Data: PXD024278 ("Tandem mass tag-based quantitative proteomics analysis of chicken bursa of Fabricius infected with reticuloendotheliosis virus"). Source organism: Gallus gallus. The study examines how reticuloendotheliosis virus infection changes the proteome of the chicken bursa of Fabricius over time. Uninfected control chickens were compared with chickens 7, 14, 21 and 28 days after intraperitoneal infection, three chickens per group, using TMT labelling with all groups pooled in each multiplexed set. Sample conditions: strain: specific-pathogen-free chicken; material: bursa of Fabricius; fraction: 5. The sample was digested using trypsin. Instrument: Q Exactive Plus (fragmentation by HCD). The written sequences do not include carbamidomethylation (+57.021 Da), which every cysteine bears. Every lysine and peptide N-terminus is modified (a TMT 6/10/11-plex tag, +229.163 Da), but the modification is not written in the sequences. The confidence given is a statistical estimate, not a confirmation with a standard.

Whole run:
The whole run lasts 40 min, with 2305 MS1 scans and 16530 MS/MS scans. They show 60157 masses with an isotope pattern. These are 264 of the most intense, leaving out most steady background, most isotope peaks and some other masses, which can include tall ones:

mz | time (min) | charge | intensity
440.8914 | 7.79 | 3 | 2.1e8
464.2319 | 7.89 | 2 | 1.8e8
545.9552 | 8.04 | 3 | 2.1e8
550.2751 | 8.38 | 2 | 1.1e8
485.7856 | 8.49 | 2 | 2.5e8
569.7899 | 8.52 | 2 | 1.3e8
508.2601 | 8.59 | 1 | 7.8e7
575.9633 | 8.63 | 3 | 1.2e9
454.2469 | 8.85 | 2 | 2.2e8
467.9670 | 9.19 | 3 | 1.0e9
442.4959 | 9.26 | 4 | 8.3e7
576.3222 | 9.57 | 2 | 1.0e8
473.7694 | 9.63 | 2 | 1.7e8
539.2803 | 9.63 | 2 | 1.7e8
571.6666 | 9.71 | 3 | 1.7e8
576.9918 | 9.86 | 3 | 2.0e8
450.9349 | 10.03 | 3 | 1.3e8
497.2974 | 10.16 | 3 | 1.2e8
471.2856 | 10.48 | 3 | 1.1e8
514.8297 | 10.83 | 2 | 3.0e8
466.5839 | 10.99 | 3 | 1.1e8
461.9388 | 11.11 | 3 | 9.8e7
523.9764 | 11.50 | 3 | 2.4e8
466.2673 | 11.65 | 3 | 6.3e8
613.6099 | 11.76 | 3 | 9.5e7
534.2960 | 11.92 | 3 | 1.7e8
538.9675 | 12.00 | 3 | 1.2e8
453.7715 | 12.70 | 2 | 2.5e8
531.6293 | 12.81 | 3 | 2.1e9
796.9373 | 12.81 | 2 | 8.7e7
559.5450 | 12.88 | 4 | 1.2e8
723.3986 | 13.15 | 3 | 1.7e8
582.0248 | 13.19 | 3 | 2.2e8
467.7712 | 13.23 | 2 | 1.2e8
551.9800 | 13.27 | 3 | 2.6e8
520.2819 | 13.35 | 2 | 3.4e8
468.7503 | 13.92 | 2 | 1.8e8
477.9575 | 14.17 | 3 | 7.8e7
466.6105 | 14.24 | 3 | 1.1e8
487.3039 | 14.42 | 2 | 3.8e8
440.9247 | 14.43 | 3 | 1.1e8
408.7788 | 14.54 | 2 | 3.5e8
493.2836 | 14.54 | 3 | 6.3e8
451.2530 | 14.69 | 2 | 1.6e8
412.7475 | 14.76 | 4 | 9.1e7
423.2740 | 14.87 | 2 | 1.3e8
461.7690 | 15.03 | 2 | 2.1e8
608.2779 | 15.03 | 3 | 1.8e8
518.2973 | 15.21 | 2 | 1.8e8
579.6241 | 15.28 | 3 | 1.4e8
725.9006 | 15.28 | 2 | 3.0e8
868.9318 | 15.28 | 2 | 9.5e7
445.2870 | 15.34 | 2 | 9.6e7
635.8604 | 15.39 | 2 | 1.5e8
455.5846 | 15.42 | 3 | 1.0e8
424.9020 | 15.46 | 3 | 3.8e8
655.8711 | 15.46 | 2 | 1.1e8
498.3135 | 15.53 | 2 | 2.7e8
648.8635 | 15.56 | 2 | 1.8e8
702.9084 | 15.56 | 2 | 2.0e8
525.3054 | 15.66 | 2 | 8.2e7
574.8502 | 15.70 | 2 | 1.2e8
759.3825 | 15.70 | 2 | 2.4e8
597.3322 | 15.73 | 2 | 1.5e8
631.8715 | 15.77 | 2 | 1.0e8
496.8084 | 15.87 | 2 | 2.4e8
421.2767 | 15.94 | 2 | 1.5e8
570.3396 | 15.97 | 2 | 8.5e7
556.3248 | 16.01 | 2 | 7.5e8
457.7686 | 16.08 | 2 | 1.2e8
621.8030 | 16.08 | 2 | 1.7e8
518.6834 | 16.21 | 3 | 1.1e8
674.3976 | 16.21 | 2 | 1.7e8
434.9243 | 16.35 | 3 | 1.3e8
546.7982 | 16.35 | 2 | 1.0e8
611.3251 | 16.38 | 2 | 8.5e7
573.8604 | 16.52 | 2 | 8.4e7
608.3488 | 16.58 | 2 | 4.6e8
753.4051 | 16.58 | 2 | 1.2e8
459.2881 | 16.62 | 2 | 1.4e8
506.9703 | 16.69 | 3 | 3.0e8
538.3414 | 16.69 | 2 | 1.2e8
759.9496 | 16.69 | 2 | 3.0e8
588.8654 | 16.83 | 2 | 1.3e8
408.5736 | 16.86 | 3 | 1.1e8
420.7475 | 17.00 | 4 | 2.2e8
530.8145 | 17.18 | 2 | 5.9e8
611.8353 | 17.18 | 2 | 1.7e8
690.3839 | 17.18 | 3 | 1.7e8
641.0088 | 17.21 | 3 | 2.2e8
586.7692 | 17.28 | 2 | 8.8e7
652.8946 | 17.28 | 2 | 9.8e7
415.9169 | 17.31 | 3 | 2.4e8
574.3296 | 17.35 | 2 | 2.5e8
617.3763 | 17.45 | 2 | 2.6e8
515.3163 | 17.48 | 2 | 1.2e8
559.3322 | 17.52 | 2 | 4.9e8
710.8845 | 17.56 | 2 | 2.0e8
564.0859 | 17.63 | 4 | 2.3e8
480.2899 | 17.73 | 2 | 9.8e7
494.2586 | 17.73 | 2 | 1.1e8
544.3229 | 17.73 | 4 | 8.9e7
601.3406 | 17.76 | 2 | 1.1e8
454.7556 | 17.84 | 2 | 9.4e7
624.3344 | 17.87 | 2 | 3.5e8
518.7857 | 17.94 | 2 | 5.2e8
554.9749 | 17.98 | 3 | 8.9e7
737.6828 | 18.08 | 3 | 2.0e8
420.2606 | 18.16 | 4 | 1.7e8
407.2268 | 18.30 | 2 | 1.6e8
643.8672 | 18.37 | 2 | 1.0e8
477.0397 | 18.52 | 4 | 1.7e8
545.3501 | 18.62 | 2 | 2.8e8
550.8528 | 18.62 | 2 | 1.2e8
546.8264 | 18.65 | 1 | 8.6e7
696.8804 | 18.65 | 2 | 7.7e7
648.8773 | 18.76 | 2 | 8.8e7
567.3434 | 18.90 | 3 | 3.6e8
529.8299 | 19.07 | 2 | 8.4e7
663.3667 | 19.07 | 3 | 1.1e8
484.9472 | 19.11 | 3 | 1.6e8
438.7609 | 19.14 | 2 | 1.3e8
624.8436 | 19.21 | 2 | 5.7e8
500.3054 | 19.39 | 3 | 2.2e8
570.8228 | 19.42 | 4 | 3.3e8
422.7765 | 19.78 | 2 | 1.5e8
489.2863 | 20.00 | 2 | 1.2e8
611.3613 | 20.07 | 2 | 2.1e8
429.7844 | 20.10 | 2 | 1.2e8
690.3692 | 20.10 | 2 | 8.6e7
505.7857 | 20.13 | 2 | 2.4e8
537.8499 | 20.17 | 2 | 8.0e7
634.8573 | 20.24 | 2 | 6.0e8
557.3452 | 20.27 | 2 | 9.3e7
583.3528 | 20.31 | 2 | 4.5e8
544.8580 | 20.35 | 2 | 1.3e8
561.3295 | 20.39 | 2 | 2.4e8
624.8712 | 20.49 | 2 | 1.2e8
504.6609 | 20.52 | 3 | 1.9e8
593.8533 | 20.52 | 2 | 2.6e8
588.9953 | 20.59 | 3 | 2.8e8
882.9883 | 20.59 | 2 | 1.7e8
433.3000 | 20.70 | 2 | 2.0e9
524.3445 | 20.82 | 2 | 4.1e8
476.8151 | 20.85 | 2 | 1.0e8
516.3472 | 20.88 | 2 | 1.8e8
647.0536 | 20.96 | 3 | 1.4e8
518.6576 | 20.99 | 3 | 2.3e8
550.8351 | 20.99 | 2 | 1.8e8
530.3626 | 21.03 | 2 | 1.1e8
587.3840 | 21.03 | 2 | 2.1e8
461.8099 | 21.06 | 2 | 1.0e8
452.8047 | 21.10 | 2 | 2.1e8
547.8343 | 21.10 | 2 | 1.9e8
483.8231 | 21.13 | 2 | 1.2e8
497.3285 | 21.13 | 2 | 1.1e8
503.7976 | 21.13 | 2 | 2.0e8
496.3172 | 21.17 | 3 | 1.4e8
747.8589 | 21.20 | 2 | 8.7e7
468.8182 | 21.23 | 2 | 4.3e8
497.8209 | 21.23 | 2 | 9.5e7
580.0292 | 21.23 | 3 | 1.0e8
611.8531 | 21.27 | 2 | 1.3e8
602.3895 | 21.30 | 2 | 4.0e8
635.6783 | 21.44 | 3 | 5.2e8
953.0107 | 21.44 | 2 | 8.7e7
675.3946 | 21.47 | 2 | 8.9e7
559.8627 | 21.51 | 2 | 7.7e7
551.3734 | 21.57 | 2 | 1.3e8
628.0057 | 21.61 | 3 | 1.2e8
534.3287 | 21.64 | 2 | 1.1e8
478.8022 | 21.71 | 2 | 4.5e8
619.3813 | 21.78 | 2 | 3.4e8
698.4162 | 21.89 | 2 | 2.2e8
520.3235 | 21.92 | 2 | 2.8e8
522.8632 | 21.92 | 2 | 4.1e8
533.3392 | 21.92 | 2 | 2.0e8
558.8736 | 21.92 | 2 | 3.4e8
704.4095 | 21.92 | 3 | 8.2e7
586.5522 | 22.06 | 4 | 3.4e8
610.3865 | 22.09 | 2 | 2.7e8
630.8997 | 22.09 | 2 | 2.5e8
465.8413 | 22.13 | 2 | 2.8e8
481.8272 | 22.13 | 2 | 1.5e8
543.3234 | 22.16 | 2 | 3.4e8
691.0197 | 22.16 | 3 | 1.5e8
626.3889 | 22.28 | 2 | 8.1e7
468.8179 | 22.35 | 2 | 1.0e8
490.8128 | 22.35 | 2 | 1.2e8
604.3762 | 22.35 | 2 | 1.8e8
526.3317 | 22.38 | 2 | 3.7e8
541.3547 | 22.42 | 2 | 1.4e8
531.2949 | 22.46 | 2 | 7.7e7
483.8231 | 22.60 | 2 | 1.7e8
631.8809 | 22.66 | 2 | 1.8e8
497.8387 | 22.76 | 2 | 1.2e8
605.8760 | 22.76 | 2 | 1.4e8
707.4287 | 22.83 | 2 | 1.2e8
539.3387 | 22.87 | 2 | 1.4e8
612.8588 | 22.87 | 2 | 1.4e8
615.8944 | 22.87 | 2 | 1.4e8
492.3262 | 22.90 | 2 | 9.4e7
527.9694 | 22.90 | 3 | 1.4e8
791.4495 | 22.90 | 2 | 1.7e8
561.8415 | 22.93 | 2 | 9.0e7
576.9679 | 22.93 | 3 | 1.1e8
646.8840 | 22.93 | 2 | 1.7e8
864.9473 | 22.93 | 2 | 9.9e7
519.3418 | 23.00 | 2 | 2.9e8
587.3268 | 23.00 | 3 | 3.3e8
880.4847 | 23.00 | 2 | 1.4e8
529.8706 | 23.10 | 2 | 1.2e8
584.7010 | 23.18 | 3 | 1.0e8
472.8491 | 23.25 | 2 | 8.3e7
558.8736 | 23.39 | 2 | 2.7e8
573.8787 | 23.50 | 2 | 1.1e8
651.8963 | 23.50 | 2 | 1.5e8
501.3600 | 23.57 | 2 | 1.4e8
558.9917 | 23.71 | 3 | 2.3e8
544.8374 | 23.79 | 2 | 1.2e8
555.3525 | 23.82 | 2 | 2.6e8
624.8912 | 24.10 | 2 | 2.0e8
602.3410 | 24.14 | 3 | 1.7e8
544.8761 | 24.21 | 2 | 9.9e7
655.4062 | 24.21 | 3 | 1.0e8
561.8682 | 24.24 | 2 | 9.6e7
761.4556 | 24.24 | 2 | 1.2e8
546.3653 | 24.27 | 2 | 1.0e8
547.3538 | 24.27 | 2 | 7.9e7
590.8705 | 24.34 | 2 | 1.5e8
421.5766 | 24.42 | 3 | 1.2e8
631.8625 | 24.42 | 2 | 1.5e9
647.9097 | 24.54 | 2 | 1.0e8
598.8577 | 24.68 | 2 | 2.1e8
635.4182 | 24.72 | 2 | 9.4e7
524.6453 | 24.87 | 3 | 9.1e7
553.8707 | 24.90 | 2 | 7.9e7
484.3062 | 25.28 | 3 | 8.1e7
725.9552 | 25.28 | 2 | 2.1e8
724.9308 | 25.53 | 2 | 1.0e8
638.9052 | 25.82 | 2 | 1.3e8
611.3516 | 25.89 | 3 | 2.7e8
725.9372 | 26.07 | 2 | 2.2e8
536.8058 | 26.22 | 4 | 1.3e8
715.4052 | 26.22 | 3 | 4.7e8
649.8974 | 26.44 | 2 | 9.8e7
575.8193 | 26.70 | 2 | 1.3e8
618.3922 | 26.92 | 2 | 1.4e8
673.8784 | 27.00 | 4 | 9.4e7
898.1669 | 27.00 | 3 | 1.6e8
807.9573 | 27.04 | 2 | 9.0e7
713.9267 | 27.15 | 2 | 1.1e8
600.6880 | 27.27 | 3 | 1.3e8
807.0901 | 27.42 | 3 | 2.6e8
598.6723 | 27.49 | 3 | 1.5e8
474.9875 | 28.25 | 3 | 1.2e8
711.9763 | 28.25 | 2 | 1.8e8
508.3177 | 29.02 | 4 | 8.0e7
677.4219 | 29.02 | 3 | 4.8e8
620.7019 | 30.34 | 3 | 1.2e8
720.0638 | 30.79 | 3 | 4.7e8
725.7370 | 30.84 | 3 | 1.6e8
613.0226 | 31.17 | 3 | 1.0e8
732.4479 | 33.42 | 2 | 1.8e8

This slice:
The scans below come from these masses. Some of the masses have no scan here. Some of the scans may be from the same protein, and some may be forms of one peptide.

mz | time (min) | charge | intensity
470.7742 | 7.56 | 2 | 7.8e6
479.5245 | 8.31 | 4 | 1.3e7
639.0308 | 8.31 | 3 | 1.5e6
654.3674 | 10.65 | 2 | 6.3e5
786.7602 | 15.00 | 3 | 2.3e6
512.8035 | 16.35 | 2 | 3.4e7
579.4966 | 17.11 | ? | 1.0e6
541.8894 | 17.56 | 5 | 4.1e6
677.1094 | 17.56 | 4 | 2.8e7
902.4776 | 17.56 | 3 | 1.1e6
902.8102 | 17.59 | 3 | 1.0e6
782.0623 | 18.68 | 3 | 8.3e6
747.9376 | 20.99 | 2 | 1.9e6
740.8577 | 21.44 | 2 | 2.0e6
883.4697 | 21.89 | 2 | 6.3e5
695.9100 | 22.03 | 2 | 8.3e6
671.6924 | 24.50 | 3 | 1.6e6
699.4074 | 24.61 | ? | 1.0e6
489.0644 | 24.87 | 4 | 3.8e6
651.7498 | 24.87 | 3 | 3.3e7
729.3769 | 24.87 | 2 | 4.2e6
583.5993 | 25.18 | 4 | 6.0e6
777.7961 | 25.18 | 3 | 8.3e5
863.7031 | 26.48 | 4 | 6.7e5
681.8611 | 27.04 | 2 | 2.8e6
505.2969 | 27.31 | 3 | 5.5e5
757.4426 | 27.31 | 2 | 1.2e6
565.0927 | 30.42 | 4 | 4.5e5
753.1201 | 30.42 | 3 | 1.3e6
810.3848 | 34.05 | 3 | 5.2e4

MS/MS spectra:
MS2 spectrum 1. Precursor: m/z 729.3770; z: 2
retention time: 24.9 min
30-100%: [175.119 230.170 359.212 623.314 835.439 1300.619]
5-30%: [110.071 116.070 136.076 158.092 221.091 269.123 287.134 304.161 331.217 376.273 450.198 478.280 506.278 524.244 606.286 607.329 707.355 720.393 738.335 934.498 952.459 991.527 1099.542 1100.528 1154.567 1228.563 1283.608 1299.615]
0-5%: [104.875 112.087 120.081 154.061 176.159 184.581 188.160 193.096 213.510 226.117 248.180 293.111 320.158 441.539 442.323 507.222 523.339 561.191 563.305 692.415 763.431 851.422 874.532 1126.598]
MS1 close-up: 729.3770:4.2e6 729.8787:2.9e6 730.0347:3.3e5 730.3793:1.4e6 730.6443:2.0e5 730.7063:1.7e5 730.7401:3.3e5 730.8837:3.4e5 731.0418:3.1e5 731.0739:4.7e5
Candidate peptides:
* EFTIDVGYER (very strong, 99%)
Source protein: Actin-related protein 3 (ACTR3, Q90WD0)
Fragment assignments: 623.314 = y5+, 835.439 = b5+, 175.119 = y1+, 230.170 = tag ion, 359.212 = b1+, 136.076 = imm. Y, 607.329 = b3+, 991.527 = b7+, 1099.542 = y9+, 331.217 = a1+, 506.278 = b2+, 952.459 = y8+, 287.134 = y2-NH3+, 934.498 = b6+, 738.335 = y6+, 221.091 = GY internal, 158.092 = y1-NH3+, 478.280 = a2+, 524.244 = y4+, 304.161 = y2+, 606.286 = y5-NH3+, 450.198 = y3-NH3+, 193.096 = GY-CO internal, 112.087 = imm. R-NH3, 293.111 = YE internal, 507.222 = y4-NH3+, 851.422 = y7+, 120.081 = imm. F, 320.158 = VGY internal

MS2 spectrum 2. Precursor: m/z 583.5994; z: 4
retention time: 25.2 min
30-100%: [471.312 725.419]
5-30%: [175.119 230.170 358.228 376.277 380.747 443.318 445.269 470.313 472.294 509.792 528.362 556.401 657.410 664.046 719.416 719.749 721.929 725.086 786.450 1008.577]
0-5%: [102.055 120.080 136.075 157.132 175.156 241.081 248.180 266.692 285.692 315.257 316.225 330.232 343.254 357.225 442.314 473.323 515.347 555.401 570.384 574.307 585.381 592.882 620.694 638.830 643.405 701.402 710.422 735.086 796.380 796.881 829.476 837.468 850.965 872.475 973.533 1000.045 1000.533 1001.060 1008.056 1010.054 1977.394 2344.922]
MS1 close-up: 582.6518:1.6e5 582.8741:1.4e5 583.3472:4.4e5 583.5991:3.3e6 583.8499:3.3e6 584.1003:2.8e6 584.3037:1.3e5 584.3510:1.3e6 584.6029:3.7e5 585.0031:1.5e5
Candidate peptides:
* LEILKEEEEEVKR (very strong, 99%)
Source protein: SH3 domain binding protein 1 (SH3BP1, A0A8V0YMG6)
Fragment assignments: 230.170 = tag ion, 175.119 = y1+, 719.749 = b12+++, 445.269 = y5++, 380.747 = y4++, 657.410 = b7++, 528.362 = b5++, 721.929 = b8++, 472.294 = b2+, 509.792 = y6++, 786.450 = b9++, 316.225 = y3++, 592.882 = b6++, 102.055 = imm. E, 585.381 = b3+, 850.965 = b10++, 620.694 = y11+++, 515.347 = y2-NH3+, 343.254 = b1+, 574.307 = y7++, 315.257 = a1+, 638.830 = y8++, 266.692 = y2++

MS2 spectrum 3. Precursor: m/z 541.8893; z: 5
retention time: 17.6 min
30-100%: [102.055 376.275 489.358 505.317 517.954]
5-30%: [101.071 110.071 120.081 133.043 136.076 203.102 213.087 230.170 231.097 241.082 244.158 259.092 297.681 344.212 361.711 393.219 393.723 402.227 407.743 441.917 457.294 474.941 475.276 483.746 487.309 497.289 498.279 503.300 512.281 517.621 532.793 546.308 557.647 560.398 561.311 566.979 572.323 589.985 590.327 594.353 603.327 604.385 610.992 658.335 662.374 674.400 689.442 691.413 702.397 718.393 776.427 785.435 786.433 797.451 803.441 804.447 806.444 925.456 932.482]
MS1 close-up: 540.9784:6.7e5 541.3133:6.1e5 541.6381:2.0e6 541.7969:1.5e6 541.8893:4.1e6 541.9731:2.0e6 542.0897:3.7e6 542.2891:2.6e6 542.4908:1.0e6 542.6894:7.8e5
Candidate peptides:
* NIHQEDKVEFCNEVEK (very strong, 99%)
Source protein: Receptor-type tyrosine-protein phosphatase C (PTPRC, A0A8V0YFC8)
Fragment assignments: 376.275 = y1+, 505.317 = y2+, 517.954 = b9+++, 102.055 = imm. E, 230.170 = tag ion, 475.276 = b8+++ isotope, 474.941 = b8+++, 566.979 = b10+++, 441.917 = b7+++, 120.081 = imm. F, 604.385 = y3+, 776.427 = b9++, 457.294 = b2+, 361.711 = b4++, 110.071 = imm. H, 594.353 = b3+, 487.309 = y2-H2O+, 658.335 = b12+++, 101.071 = imm. Q, 297.681 = b3++, 344.212 = b1+, 483.746 = b6++, 133.043 = imm. C(cam), 662.374 = b7++, 244.158 = y2-H2O++
Likely interfering peptide: NTTGVTEEALK (3+), giving 489.358 = y2+, 546.308 = b3+, 560.398 = y3+, 603.327 = b4+, 689.442 = y4+, 702.397 = b5+, 803.441 = b6+, 932.482 = b7+

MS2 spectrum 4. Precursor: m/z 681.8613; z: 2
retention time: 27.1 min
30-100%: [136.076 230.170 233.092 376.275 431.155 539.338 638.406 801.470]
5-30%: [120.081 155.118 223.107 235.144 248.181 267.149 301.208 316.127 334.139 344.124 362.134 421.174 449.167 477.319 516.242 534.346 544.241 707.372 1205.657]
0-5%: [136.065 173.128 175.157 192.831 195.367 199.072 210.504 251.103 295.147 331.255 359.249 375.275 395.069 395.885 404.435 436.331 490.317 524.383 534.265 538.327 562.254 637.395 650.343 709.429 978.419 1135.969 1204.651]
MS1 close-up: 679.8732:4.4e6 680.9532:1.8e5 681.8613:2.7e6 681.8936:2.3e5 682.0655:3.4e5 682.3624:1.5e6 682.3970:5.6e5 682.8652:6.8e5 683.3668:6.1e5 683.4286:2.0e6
Candidate peptides: no confident match

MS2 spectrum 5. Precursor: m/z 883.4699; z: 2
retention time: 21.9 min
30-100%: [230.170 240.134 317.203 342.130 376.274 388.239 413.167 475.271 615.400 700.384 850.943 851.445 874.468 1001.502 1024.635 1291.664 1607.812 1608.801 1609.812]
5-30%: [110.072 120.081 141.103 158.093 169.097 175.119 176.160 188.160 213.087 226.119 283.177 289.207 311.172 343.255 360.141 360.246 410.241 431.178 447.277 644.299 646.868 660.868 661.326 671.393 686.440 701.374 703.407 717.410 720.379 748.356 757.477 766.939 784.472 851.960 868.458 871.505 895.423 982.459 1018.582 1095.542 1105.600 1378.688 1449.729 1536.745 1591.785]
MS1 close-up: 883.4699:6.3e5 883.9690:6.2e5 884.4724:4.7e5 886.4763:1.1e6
Candidate peptides:
* SASPVLSFSPQSSSR (very strong, 99%)
Source protein: Nucleoporin 210 (NUP210, A0A8V1AEA5)
Fragment assignments: 230.170 = tag ion, 1291.664 = y12+, 475.271 = b3+, 388.239 = b2+, 874.468 = prec-H2O++, 317.203 = b1+, 982.459 = y9+, 175.119 = y1+, 1378.688 = y13+, 784.472 = b6+, 671.393 = b5+, 1105.600 = b9+, 1095.542 = y10+, 1449.729 = y14+, 447.277 = a3+, 748.356 = y7+, 644.299 = y6-NH3+, 360.246 = a2+, 661.326 = y6+, 120.081 = imm. F, 895.423 = y8+, 289.207 = a1+, 1018.582 = b8+, 871.505 = b7+, 158.093 = y1-NH3+

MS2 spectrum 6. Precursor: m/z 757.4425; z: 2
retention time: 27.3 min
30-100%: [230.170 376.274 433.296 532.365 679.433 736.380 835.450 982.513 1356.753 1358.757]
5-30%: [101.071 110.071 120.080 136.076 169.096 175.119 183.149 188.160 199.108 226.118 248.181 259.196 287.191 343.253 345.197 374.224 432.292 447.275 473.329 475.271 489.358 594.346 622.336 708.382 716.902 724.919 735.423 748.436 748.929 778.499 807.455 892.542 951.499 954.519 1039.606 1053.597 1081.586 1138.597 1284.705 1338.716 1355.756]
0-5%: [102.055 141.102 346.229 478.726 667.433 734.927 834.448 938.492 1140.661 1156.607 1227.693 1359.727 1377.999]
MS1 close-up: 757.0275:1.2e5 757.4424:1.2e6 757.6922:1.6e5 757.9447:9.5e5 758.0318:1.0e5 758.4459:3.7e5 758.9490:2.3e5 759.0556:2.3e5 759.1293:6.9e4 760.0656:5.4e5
Candidate peptides:
* GSTFNVFVGK (very strong, 99%)
Source protein: peptidylprolyl isomerase (FKBP9, A0A8V0ZGR2)
Fragment assignments: 230.170 = tag ion, 433.296 = y2+, 679.433 = y4+, 376.274 = y1+, 736.380 = b5+, 835.450 = b6+, 982.513 = b7+, 532.365 = y3+, 1081.586 = b8+, 807.455 = a6+, 748.929 = prec-NH3++, 475.271 = b3+, 892.542 = y6+, 120.080 = imm. F, 622.336 = b4+, 287.191 = b1+, 748.436 = prec-H2O++, 374.224 = b2+, 447.275 = a3+, 594.346 = a4+, 778.499 = y5+, 1039.606 = y7+, 954.519 = a7+, 1138.597 = b9+, 708.382 = a5+, 259.196 = a1+, 346.229 = a2+, 1140.661 = y8+, 1227.693 = y9+

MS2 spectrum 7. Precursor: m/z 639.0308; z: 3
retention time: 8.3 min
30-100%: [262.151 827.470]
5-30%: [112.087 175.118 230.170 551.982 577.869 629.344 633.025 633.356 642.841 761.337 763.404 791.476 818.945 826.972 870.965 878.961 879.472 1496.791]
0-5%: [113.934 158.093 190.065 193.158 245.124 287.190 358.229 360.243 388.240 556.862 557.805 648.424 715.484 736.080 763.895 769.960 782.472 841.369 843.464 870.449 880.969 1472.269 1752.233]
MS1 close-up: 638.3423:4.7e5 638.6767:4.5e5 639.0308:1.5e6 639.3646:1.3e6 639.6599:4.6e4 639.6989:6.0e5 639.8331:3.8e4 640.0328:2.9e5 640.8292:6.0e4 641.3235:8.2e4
Candidate peptides:
* QKVPSRPASEDSR (very strong, 99%)
Source protein: Receptor-type tyrosine-protein phosphatase C (PTPRC, A0A8V0YFC8)
Fragment assignments: 262.151 = y2+, 827.470 = b11++, 633.356 = prec-NH3+++, 175.118 = y1+, 818.945 = b11-NH3++, 230.170 = tag ion, 633.025 = prec-H2O+++, 577.869 = b6++, 761.337 = y7+, 112.087 = imm. R-NH3, 158.093 = y1-NH3+, 245.124 = y2-NH3+, 769.960 = b10++, 715.484 = b2+, 358.229 = b1+

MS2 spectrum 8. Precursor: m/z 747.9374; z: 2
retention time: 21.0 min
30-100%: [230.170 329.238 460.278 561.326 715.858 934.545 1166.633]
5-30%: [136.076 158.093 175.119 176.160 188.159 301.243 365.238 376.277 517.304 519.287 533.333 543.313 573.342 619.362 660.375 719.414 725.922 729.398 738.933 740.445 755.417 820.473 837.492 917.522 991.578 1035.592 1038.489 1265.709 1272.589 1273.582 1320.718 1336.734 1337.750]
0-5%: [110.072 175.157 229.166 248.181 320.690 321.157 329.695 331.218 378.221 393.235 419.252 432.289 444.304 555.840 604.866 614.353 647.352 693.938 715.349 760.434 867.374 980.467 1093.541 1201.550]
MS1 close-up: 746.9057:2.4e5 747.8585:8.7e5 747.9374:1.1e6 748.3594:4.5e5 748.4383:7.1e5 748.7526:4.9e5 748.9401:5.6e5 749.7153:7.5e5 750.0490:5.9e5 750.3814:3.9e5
Candidate peptides:
* VMTPPPQGAVIR (very strong, 99%)
Source protein: Tumor protein 63 (p63) (TP63, A0A167VDT2)
Fragment assignments: 934.545 = y9+, 230.170 = tag ion, 561.326 = b3+, 329.238 = b1+, 1166.633 = y11+, 460.278 = b2+, 175.119 = y1+, 301.243 = a1+, 1035.592 = y10+, 837.492 = y8+, 917.522 = y9-NH3+, 533.333 = a3+, 543.313 = b3-H2O+, 738.933 = prec-H2O++, 158.093 = y1-NH3+, 820.473 = y8-NH3+, 740.445 = y7+, 419.252 = y8++

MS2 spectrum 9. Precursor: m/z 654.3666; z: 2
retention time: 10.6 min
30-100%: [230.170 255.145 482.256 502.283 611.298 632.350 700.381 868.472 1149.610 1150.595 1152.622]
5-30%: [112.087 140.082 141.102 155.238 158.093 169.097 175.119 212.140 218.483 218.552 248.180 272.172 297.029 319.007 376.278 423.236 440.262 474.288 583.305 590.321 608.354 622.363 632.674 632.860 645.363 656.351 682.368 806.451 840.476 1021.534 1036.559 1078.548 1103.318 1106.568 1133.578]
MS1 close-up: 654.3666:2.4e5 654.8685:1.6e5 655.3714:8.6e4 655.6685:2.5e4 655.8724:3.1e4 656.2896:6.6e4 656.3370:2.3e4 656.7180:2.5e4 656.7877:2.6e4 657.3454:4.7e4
Candidate peptides:
* GGGTPTPAPAPR (very strong, 99%)
Source protein: Neuralized E3 ubiquitin protein ligase 4 (NEURL4, A0A8V0XEI1)
Fragment assignments: 255.145 = y2-NH3+, 868.472 = b8+, 230.170 = tag ion, 502.283 = b4+, 700.381 = b6+, 806.451 = y8+, 840.476 = a8+, 175.119 = y1+, 1036.559 = b10+, 474.288 = a4+, 608.354 = y6+, 645.363 = prec-H2O++, 272.172 = y2+, 440.262 = y4+, 423.236 = y4-NH3+, 682.368 = b6-H2O+, 1021.534 = y11+, 158.093 = y1-NH3+, 112.087 = imm. R-NH3

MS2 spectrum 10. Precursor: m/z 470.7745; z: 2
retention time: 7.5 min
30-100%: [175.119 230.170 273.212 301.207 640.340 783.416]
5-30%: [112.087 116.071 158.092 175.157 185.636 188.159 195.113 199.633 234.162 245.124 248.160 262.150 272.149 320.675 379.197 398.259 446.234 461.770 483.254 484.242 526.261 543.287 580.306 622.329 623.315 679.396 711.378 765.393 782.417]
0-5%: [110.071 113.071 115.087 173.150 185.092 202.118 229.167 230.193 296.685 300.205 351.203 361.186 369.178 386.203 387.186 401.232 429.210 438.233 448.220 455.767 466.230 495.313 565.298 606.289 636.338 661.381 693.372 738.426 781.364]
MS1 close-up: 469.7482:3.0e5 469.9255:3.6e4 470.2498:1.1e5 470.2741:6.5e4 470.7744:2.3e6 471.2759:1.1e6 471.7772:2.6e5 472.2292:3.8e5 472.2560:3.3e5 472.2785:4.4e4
Candidate peptides:
* APPPSSR (weak, 60%)
Source protein: Histone deacetylase complex subunit SAP18 (chSAP18, Q90ZH5), if the peptide is right
Fragment assignments: 640.340 = y6+, 301.207 = b1+, 230.170 = tag ion, 273.212 = a1+, 175.119 = y1+, 398.259 = b2+, 623.315 = y6-NH3+, 543.287 = y5+, 158.092 = y1-NH3+, 461.770 = prec-H2O++, 446.234 = y4+, 526.261 = y5-NH3+, 622.329 = y6-H2O+, 112.087 = imm. R-NH3, 245.124 = y2-NH3+, 272.149 = y5++, 320.675 = y6++, 379.197 = PPPS internal, 679.396 = b5+, 262.150 = y2+, 195.113 = PP internal, 429.210 = y4-NH3+, 466.230 = PPPSS internal, 369.178 = PPSS internal, 185.092 = PS internal, 661.381 = b5-H2O+, 495.313 = b3+

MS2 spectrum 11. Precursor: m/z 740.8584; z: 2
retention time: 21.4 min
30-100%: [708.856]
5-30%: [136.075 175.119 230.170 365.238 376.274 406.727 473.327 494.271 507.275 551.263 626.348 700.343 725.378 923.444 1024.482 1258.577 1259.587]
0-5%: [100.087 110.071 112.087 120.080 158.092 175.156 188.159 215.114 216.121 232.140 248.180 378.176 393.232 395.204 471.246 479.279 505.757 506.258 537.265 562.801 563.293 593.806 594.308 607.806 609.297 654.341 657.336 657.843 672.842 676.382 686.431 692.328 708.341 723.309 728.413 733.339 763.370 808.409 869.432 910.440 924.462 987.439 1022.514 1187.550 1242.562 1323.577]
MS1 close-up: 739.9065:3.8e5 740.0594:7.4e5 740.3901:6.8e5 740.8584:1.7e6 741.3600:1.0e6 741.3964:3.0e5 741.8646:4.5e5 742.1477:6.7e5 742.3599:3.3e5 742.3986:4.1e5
Candidate peptides:
* YNFAM(+15.99)DVYGR (very strong, 99%)
Source protein: Nucleoporin 210 (NUP210, A0A8V1AEA5)
Fragment assignments: 708.856 = prec-CH4SO++, 230.170 = tag ion, 494.271 = y4+, 923.444 = b6-CH4SO+, 175.119 = y1+, 626.348 = a3+, 136.075 = imm. Y, 1024.482 = y9-CH4SO+, 365.238 = a1+, 507.275 = b2+, 725.378 = b4+, 393.232 = b1+, 378.176 = y3-NH3+, 654.341 = b3+, 1022.514 = b7-CH4SO+, 158.092 = y1-NH3+, 215.114 = y2-NH3+, 987.439 = b6+, 910.440 = y8-CH4SO+, 112.087 = imm. R-NH3, 763.370 = y7-CH4SO+, 120.080 = imm. F, 609.297 = y5+, 232.140 = y2+, 395.204 = y3+, 479.279 = a2+

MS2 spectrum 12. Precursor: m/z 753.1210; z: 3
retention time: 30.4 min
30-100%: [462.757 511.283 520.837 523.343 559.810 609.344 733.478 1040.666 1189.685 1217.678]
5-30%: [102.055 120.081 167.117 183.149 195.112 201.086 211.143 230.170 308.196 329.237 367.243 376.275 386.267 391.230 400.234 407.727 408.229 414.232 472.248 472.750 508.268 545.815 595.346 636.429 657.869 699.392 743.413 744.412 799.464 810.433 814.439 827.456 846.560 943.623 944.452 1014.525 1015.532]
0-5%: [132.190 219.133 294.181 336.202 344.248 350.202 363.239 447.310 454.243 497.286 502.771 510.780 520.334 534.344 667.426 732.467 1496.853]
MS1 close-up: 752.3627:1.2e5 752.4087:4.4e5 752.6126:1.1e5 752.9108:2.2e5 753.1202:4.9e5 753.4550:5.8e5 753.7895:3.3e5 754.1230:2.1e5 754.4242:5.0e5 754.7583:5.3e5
Candidate peptides:
* RPSEQPPPVPPLPLFK (very strong, 99%)
Source protein: SH3 domain-binding protein 2 (SH3BP2, A0A8V0YUI4)
Fragment assignments: 520.837 = y7++, 733.478 = y4+, 1189.685 = a9+, 511.283 = b7++, 462.757 = b6++, 609.344 = b9++, 1217.678 = b9+, 1040.666 = y7+, 523.343 = y2+, 559.810 = b8++, 308.196 = PPL internal, 367.243 = y4++, 376.275 = y1+, 827.456 = b5+, 183.149 = PL-CO internal, 943.623 = y6+, 230.170 = tag ion, 211.143 = PL internal, 414.232 = b5++, 195.112 = PP internal, 846.560 = y5+, 636.429 = y3+, 699.392 = b4+, 391.230 = PPPV internal, 102.055 = imm. E, 799.464 = a5+, 167.117 = PP-CO internal, 120.081 = imm. F, 657.869 = b10++, 810.433 = b5-NH3+, 386.267 = b1+, 350.202 = b4++, 667.426 = y10++, 294.181 = PPV internal, 454.243 = b6-NH3++, 502.771 = b7-NH3++

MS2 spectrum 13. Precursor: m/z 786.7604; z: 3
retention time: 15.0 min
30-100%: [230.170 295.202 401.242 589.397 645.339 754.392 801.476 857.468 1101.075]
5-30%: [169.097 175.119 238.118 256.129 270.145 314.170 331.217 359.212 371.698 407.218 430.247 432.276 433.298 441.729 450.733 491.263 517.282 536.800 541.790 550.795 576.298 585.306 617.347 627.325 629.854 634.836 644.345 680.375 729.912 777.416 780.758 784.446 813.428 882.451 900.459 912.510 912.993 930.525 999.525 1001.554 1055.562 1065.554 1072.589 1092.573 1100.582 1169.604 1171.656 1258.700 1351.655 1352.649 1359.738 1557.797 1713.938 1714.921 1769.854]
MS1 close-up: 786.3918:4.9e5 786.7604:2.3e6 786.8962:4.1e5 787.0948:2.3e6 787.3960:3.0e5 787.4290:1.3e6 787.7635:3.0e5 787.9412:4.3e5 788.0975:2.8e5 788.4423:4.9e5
Candidate peptides:
* EASQPASVTSVAAEPDGKR (very strong, 99%)
Source protein: Plakophilin-2 (PKP2, A0A8V0Y9L5)
Fragment assignments: 295.202 = y3++, 645.339 = b4+, 401.242 = y5++, 857.468 = y15++, 801.476 = y5+, 230.170 = tag ion, 589.397 = y3+, 1072.589 = y8+, 359.212 = b1+, 1001.554 = y7+, 900.459 = b7+, 882.451 = b7-H2O+, 517.282 = b3+, 813.428 = b6+, 238.118 = PAS-H2O internal, 680.375 = y11++, 1258.700 = y10+, 175.119 = y1+, 1359.738 = y11+, 430.247 = b2+, 1100.582 = b9+, 784.446 = y5-NH3+, 1092.573 = b18++, 1557.797 = b14+, 617.347 = a4+, 627.325 = b4-H2O+, 930.525 = y6+, 999.525 = b8+, 780.758 = prec-H2O+++, 1171.656 = y9+, 629.854 = y10++, 331.217 = a1+, 536.800 = y8++, 1713.938 = y15+, 256.129 = PAS internal, 169.097 = PA internal, 1769.854 = b16+, 729.912 = y12++, 1055.562 = y8-NH3+, 1169.604 = b10-H2O+, 912.993 = y16-NH3++, 912.510 = y6-H2O+

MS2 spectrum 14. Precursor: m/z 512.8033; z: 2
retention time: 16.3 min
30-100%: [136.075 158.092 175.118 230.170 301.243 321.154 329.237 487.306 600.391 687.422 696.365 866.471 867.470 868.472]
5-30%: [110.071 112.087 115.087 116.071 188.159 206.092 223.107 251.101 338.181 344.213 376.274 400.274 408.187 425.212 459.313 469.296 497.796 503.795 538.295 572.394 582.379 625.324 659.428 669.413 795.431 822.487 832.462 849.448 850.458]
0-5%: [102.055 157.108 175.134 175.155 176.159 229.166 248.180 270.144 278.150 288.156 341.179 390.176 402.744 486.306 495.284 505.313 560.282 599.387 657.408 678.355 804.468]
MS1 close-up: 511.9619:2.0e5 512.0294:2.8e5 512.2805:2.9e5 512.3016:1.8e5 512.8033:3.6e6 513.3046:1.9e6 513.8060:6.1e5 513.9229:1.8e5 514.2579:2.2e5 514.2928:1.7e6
Candidate peptides:
* VASLSYR (very strong, 99%)
Source protein: Nucleoporin 210 (NUP210, A0A8V1AEA5)
Fragment assignments: 175.118 = y1+, 230.170 = tag ion, 136.075 = imm. Y, 687.422 = b5+, 487.306 = b3+, 696.365 = y6+, 600.391 = b4+, 158.092 = y1-NH3+, 329.237 = b1+, 321.154 = y2-NH3+, 301.243 = a1+, 669.413 = b5-H2O+, 223.107 = SY-CO internal, 503.795 = prec-H2O++, 400.274 = b2+, 112.087 = imm. R-NH3, 572.394 = a4+, 408.187 = y3-NH3+, 582.379 = b4-H2O+, 625.324 = y5+, 659.428 = a5+, 251.101 = SY internal, 338.181 = y2+, 469.296 = b3-H2O+, 425.212 = y3+, 538.295 = y4+, 459.313 = a3+, 678.355 = y6-H2O+, 157.108 = y1-H2O+, 288.156 = SLS internal, 270.144 = SLS-H2O internal

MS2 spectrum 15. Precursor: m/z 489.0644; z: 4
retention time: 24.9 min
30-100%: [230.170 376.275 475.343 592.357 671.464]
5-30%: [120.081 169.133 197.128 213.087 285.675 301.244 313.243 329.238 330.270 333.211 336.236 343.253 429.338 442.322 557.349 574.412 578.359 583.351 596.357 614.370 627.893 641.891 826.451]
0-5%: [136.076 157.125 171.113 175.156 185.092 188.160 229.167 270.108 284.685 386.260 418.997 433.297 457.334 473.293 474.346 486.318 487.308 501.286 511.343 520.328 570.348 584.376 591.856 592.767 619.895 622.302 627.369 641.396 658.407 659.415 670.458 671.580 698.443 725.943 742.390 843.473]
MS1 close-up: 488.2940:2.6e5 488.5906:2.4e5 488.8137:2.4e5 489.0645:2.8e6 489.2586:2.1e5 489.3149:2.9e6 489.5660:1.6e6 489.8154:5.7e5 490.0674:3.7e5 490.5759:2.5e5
Candidate peptides:
* VLDGPDKVPVVK (very strong, 99%)
Source protein: Nucleoporin 210 (NUP210, A0A8V1AEA5)
Fragment assignments: 230.170 = tag ion, 592.357 = b7++, 475.343 = y2+, 671.464 = y4+, 376.275 = y1+, 169.133 = VP-CO internal, 557.349 = b3+, 614.370 = b4+, 641.891 = b8++, 574.412 = y3+, 329.238 = b1+, 197.128 = VP internal, 826.451 = b6+, 442.322 = b2+, 336.236 = y4++, 596.357 = b4-H2O+, 583.351 = b7-H2O++, 213.087 = PD internal, 301.244 = a1+, 627.369 = GPDK internal, 473.293 = DK internal, 270.108 = DGP internal, 185.092 = PD-CO internal, 457.334 = y2-H2O+, 570.348 = PDK internal

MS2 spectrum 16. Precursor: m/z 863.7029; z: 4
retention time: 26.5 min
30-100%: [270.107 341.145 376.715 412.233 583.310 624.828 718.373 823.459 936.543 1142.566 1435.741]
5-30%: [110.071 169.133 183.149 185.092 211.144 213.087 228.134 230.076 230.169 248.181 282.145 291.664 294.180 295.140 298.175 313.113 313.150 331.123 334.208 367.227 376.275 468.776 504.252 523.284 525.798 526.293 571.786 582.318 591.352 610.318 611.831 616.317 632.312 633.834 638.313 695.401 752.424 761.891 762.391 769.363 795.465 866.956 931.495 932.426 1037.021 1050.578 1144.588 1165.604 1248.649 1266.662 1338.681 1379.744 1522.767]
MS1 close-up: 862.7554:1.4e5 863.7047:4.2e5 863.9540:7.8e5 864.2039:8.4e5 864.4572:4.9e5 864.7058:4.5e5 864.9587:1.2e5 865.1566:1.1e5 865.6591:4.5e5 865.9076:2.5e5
Candidate peptides:
* HSQLGAINDTIPDGAPLSPPVPLYHQAGNSR (very strong, 99%)
Source protein: Plakophilin-2 (PKP2, A0A8V0Y9L5)
Fragment assignments: 718.373 = y13++, 1142.566 = y10+, 412.233 = b6++, 823.459 = b6+, 1435.741 = y13+, 376.715 = b5++, 270.107 = PDG internal, 936.543 = b7+, 624.828 = b10-H2O++, 341.145 = PDGA internal, 583.310 = b9++, 695.401 = b4+, 1338.681 = y12+, 571.786 = y10++, 313.113 = NDT-H2O internal, 866.956 = y16++, 582.318 = b3+, 298.175 = PLS internal, 183.149 = IP-CO internal, 752.424 = b5+, 294.180 = PPV internal, 213.087 = PD internal, 769.363 = y7+, 1037.021 = y20++, 211.144 = IP internal, 633.834 = b10++, 1248.649 = b10-H2O+, 230.169 = tag ion, 762.391 = y14++ isotope, 1522.767 = y14+, 504.252 = y5+, 525.798 = b8++, 632.312 = y6+, 468.776 = b7++, 1266.662 = b10+, 1379.744 = b11+, 185.092 = SP internal, 932.426 = y8+, 367.227 = b1+, 1165.604 = b9+, 761.891 = y14++, 110.071 = imm. H, 230.076 = ND internal, 331.123 = NDT internal, 1050.578 = b8+, 591.352 = PLSPPV internal, 282.145 = SPP internal, 228.134 = IN internal, 291.664 = b3++, 795.465 = a6+

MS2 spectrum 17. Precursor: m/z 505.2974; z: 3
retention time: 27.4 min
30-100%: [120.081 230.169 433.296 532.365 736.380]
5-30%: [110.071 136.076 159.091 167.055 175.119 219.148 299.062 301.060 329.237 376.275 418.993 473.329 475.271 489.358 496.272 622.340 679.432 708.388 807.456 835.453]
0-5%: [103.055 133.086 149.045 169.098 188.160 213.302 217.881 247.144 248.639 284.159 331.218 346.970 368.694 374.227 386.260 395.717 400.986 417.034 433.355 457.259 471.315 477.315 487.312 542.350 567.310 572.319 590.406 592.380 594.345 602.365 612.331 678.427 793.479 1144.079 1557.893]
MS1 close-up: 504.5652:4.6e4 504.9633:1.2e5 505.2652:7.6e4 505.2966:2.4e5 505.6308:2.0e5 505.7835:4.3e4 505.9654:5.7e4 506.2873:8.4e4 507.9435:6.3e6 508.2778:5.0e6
Same neutral mass as scan 6, in a different charge state and at about the same time. The peaks in common include scan 6's b3+, b4+, b5+, b6+, y1+, y2+, y3+ and y4+.
Candidate peptides:
* GSTFNVFVGK (very strong, 99%)
Source protein: peptidylprolyl isomerase (FKBP9, A0A8V0ZGR2)
Fragment assignments: 120.081 = imm. F, 736.380 = b5+, 433.296 = y2+, 532.365 = y3+, 230.169 = tag ion, 475.271 = b3+, 376.275 = y1+, 622.340 = b4+, 679.432 = y4+, 835.453 = b6+, 219.148 = VF-CO internal, 708.388 = a5+, 807.456 = a6+, 374.227 = b2+, 594.345 = a4+, 457.259 = b3-H2O+, 247.144 = VF internal

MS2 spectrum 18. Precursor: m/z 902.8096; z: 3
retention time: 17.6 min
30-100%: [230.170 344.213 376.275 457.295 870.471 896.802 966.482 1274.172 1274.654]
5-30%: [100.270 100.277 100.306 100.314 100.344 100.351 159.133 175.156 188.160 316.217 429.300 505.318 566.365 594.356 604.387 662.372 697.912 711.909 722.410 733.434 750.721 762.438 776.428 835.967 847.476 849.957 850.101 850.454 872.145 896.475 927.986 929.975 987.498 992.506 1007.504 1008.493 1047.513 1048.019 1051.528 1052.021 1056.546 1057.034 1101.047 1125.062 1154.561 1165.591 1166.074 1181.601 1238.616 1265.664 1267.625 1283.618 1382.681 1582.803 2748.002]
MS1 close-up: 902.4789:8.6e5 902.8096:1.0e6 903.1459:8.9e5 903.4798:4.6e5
Candidate peptides:
* NIHQEDKVEFCNEVEK via the M+1 peak (very strong, 99%)
Source protein: Receptor-type tyrosine-protein phosphatase C (PTPRC, A0A8V0YFC8)
Fragment assignments: 230.170 = tag ion, 870.471 = y10++, 344.213 = b1+, 376.275 = y1+, 966.482 = b6+, 896.802 = prec-NH3+++, 457.295 = b2+, 594.356 = b3+, 776.428 = b9++, 505.318 = y2+, 429.300 = a2+, 1154.561 = y7+, 662.372 = b7++, 1283.618 = y8+, 1125.062 = y14++, 1056.546 = y13++, 896.475 = prec-H2O+++, 1165.591 = b15++, 1052.021 = b13++ isotope, 850.454 = b10++ isotope, 604.387 = y3+, 1007.504 = y6+, 711.909 = b8++, 847.476 = y5+, 1051.528 = b13++, 722.410 = b4+, 992.506 = y12++, 1048.019 = y13-NH3++, 733.434 = y4+, 849.957 = b10++, 566.365 = a3+, 929.975 = b11++, 1382.681 = y9+, 1101.047 = b14++, 1181.601 = y15++, 927.986 = y11++, 316.217 = a1+, 1047.513 = y13-H2O++

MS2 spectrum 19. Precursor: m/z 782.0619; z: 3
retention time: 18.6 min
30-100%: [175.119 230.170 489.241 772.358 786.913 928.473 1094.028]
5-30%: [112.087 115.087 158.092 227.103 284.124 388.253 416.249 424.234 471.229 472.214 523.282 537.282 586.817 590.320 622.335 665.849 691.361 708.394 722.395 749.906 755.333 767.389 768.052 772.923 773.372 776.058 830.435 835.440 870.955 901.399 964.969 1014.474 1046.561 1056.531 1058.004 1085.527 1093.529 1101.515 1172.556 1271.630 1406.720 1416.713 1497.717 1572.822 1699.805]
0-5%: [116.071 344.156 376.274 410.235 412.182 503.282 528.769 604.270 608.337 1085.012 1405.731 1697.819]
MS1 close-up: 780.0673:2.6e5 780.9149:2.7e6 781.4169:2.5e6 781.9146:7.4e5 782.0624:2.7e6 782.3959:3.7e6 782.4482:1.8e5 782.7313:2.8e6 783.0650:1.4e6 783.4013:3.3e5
Candidate peptides:
* WSSTRPEVASIEPADQGER (very strong, 99%)
Source protein: Nucleoporin 210 (NUP210, A0A8V1AEA5)
Fragment assignments: 489.241 = y4+, 786.913 = b12++, 928.473 = b15++, 772.358 = y7+, 175.119 = y1+, 230.170 = tag ion, 424.234 = b5++, 830.435 = b5-NH3+, 665.849 = b10++, 537.282 = b7++, 1497.717 = y14+, 722.395 = b11++, 901.399 = y8+, 1101.515 = y10+, 227.103 = PE internal, 776.058 = prec-H2O+++, 1056.531 = b7-NH3+, 1085.527 = b18++, 1172.556 = y11+, 284.124 = PAD internal, 964.969 = y18++, 158.092 = y1-NH3+, 471.229 = y4-H2O+, 472.214 = y4-NH3+, 416.249 = b1+, 1271.630 = y12+, 112.087 = imm. R-NH3, 870.955 = b14++, 622.335 = b9++, 691.361 = b4+, 835.440 = b13++, 388.253 = a1+, 755.333 = y7-NH3+, 1572.822 = b12+, 586.817 = b8++, 344.156 = y3-NH3+, 528.769 = b7-NH3++, 412.182 = PADQ internal, 503.282 = b2+, 604.270 = y5+

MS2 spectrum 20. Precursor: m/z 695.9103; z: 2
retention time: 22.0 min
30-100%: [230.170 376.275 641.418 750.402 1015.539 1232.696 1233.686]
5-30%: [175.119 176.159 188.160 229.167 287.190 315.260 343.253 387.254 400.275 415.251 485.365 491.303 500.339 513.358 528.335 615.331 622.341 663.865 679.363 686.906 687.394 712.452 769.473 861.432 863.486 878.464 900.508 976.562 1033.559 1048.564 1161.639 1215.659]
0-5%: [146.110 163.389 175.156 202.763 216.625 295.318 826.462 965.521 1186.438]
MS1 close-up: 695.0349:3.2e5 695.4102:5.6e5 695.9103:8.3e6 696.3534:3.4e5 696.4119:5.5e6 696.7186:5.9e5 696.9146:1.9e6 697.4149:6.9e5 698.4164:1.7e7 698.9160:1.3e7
Candidate peptides:
* GQLIAGMDK (strong, 95%)
Source protein: peptidylprolyl isomerase (FKBP9, A0A8V0ZGR2)
Fragment assignments: 230.170 = tag ion, 376.275 = y1+, 1015.539 = b8+, 641.418 = b4+, 750.402 = y5+, 528.335 = b3+, 415.251 = b2+, 687.394 = prec-NH3++, 679.363 = y4+, 491.303 = y2+, 863.486 = y6+, 622.341 = y3+, 769.473 = b6+, 712.452 = b5+, 500.339 = a3+, 900.508 = b7+, 387.254 = a2+, 686.906 = prec-H2O++, 287.190 = b1+, 976.562 = y7+

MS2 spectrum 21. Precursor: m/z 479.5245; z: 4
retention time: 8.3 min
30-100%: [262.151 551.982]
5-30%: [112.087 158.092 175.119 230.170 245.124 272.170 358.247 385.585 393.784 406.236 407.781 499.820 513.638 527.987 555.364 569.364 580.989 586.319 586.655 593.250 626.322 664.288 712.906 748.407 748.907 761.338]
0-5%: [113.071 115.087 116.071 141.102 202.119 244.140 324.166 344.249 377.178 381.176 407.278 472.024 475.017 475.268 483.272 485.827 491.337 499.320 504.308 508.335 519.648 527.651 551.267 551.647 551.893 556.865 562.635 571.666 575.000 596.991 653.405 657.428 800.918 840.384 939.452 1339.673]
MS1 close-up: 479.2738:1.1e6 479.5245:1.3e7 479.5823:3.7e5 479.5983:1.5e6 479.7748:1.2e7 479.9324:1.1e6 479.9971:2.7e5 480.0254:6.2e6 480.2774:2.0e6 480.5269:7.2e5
The same neutral mass as scan 7, in a different charge state and at about the same time. Shared peaks include that scan's y1+, y2+ and y7+.
Candidate peptides:
* QKVPSRPASEDSR (very strong, 99%)
Source protein: Receptor-type tyrosine-protein phosphatase C (PTPRC, A0A8V0YFC8)
Fragment assignments: 262.151 = y2+, 551.982 = b11+++, 407.781 = b3++, 761.338 = y7+, 569.364 = b6-NH3++, 175.119 = y1+, 358.247 = b2++, 230.170 = tag ion, 158.092 = y1-NH3+, 513.638 = b10+++, 580.989 = b12+++, 593.250 = y5+, 112.087 = imm. R-NH3, 385.585 = b6+++, 245.124 = y2-NH3+, 499.820 = b5++, 664.288 = y6+, 475.268 = prec-NH3++++, 551.267 = y10++, 377.178 = y3+, 244.140 = y2-H2O+, 381.176 = y7++, 653.405 = b8-NH3++, 475.017 = prec-H2O++++

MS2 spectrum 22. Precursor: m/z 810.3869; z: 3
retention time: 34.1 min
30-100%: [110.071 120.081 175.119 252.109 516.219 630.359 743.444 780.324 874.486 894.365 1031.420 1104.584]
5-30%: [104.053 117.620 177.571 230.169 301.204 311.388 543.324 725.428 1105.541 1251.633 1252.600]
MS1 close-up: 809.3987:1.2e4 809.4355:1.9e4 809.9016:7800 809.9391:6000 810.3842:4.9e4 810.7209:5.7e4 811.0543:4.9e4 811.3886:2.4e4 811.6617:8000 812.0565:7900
Candidate peptides:
* ALESLMTEFFHNCTTNER (very strong, 99%)
Source protein: Exportin 6 (XPO6, A0A8V0Z5T8)
Fragment assignments: 110.071 = imm. H, 120.081 = imm. F, 894.365 = y7+, 743.444 = b5+, 1031.420 = y8+, 175.119 = y1+, 516.219 = y8++, 780.324 = y6+, 1104.584 = b8+, 874.486 = b6+, 630.359 = b4+, 252.109 = HN internal, 543.324 = b3+, 1251.633 = b9+, 301.204 = b1+, 725.428 = b5-H2O+, 230.169 = tag ion, 104.053 = imm. M

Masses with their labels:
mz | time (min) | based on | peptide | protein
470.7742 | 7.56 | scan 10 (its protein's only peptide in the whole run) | APPPSSR (uncertain) | chSAP18, if the peptide is right (rests on one peptide)
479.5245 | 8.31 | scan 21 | QKVPSRPASEDSR | PTPRC
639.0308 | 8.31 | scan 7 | QKVPSRPASEDSR | PTPRC
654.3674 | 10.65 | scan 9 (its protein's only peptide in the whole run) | GGGTPTPAPAPR | NEURL4 (rests on one peptide)
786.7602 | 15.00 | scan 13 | EASQPASVTSVAAEPDGKR | PKP2
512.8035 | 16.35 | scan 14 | VASLSYR | NUP210
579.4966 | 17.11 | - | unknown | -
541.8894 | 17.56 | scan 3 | NIHQEDKVEFCNEVEK | PTPRC
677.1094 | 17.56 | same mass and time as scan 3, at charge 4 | NIHQEDKVEFCNEVEK | PTPRC
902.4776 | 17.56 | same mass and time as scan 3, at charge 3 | NIHQEDKVEFCNEVEK | PTPRC
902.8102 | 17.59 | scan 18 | NIHQEDKVEFCNEVEK via the M+1 peak | PTPRC
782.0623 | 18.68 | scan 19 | WSSTRPEVASIEPADQGER | NUP210
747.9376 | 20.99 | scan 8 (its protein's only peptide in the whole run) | VMTPPPQGAVIR | TP63 (rests on one peptide)
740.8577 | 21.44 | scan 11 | YNFAM(+15.99)DVYGR | NUP210
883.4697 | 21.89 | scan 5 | SASPVLSFSPQSSSR | NUP210
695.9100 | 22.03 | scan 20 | GQLIAGMDK | FKBP9
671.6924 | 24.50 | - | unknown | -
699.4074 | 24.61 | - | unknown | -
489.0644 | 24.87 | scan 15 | VLDGPDKVPVVK | NUP210
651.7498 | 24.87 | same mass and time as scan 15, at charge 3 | VLDGPDKVPVVK | NUP210
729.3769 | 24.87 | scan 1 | EFTIDVGYER | ACTR3
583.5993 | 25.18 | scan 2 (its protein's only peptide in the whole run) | LEILKEEEEEVKR | SH3BP1 (rests on one peptide)
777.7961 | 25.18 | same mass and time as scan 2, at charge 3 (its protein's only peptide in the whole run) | LEILKEEEEEVKR | SH3BP1 (rests on one peptide)
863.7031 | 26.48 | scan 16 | HSQLGAINDTIPDGAPLSPPVPLYHQAGNSR | PKP2
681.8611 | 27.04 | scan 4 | unknown | -
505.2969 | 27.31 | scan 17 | GSTFNVFVGK | FKBP9
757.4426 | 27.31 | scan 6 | GSTFNVFVGK | FKBP9
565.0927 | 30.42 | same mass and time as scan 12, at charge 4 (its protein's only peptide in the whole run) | RPSEQPPPVPPLPLFK | SH3BP2 (rests on one peptide)
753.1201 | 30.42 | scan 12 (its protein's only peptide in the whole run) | RPSEQPPPVPPLPLFK | SH3BP2 (rests on one peptide)
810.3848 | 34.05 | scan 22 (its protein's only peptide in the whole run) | ALESLMTEFFHNCTTNER | XPO6 (rests on one peptide)

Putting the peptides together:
- Scans 3, 7, 18 and 21: 2 peptides of Receptor-type tyrosine-protein phosphatase C (PTPRC, A0A8V0YFC8). These scans cover residues 1079-1091 and 1171-1186 of its 1237 residues.
- Scans 5, 11, 14, 15 and 19: 5 peptides of Nucleoporin 210 (NUP210, A0A8V1AEA5). These scans cover residues 52-70, 1181-1190, 1259-1277 and 1801-1815 of its 1831 residues.
- Scans 6, 17 and 20: 2 peptides of peptidylprolyl isomerase (FKBP9, A0A8V0ZGR2). These scans cover residues 89-107 of its 583 residues.
- Scans 13 and 16: 2 peptides of Plakophilin-2 (PKP2, A0A8V0Y9L5). These scans cover residues 207-237 and 291-309 of its 830 residues.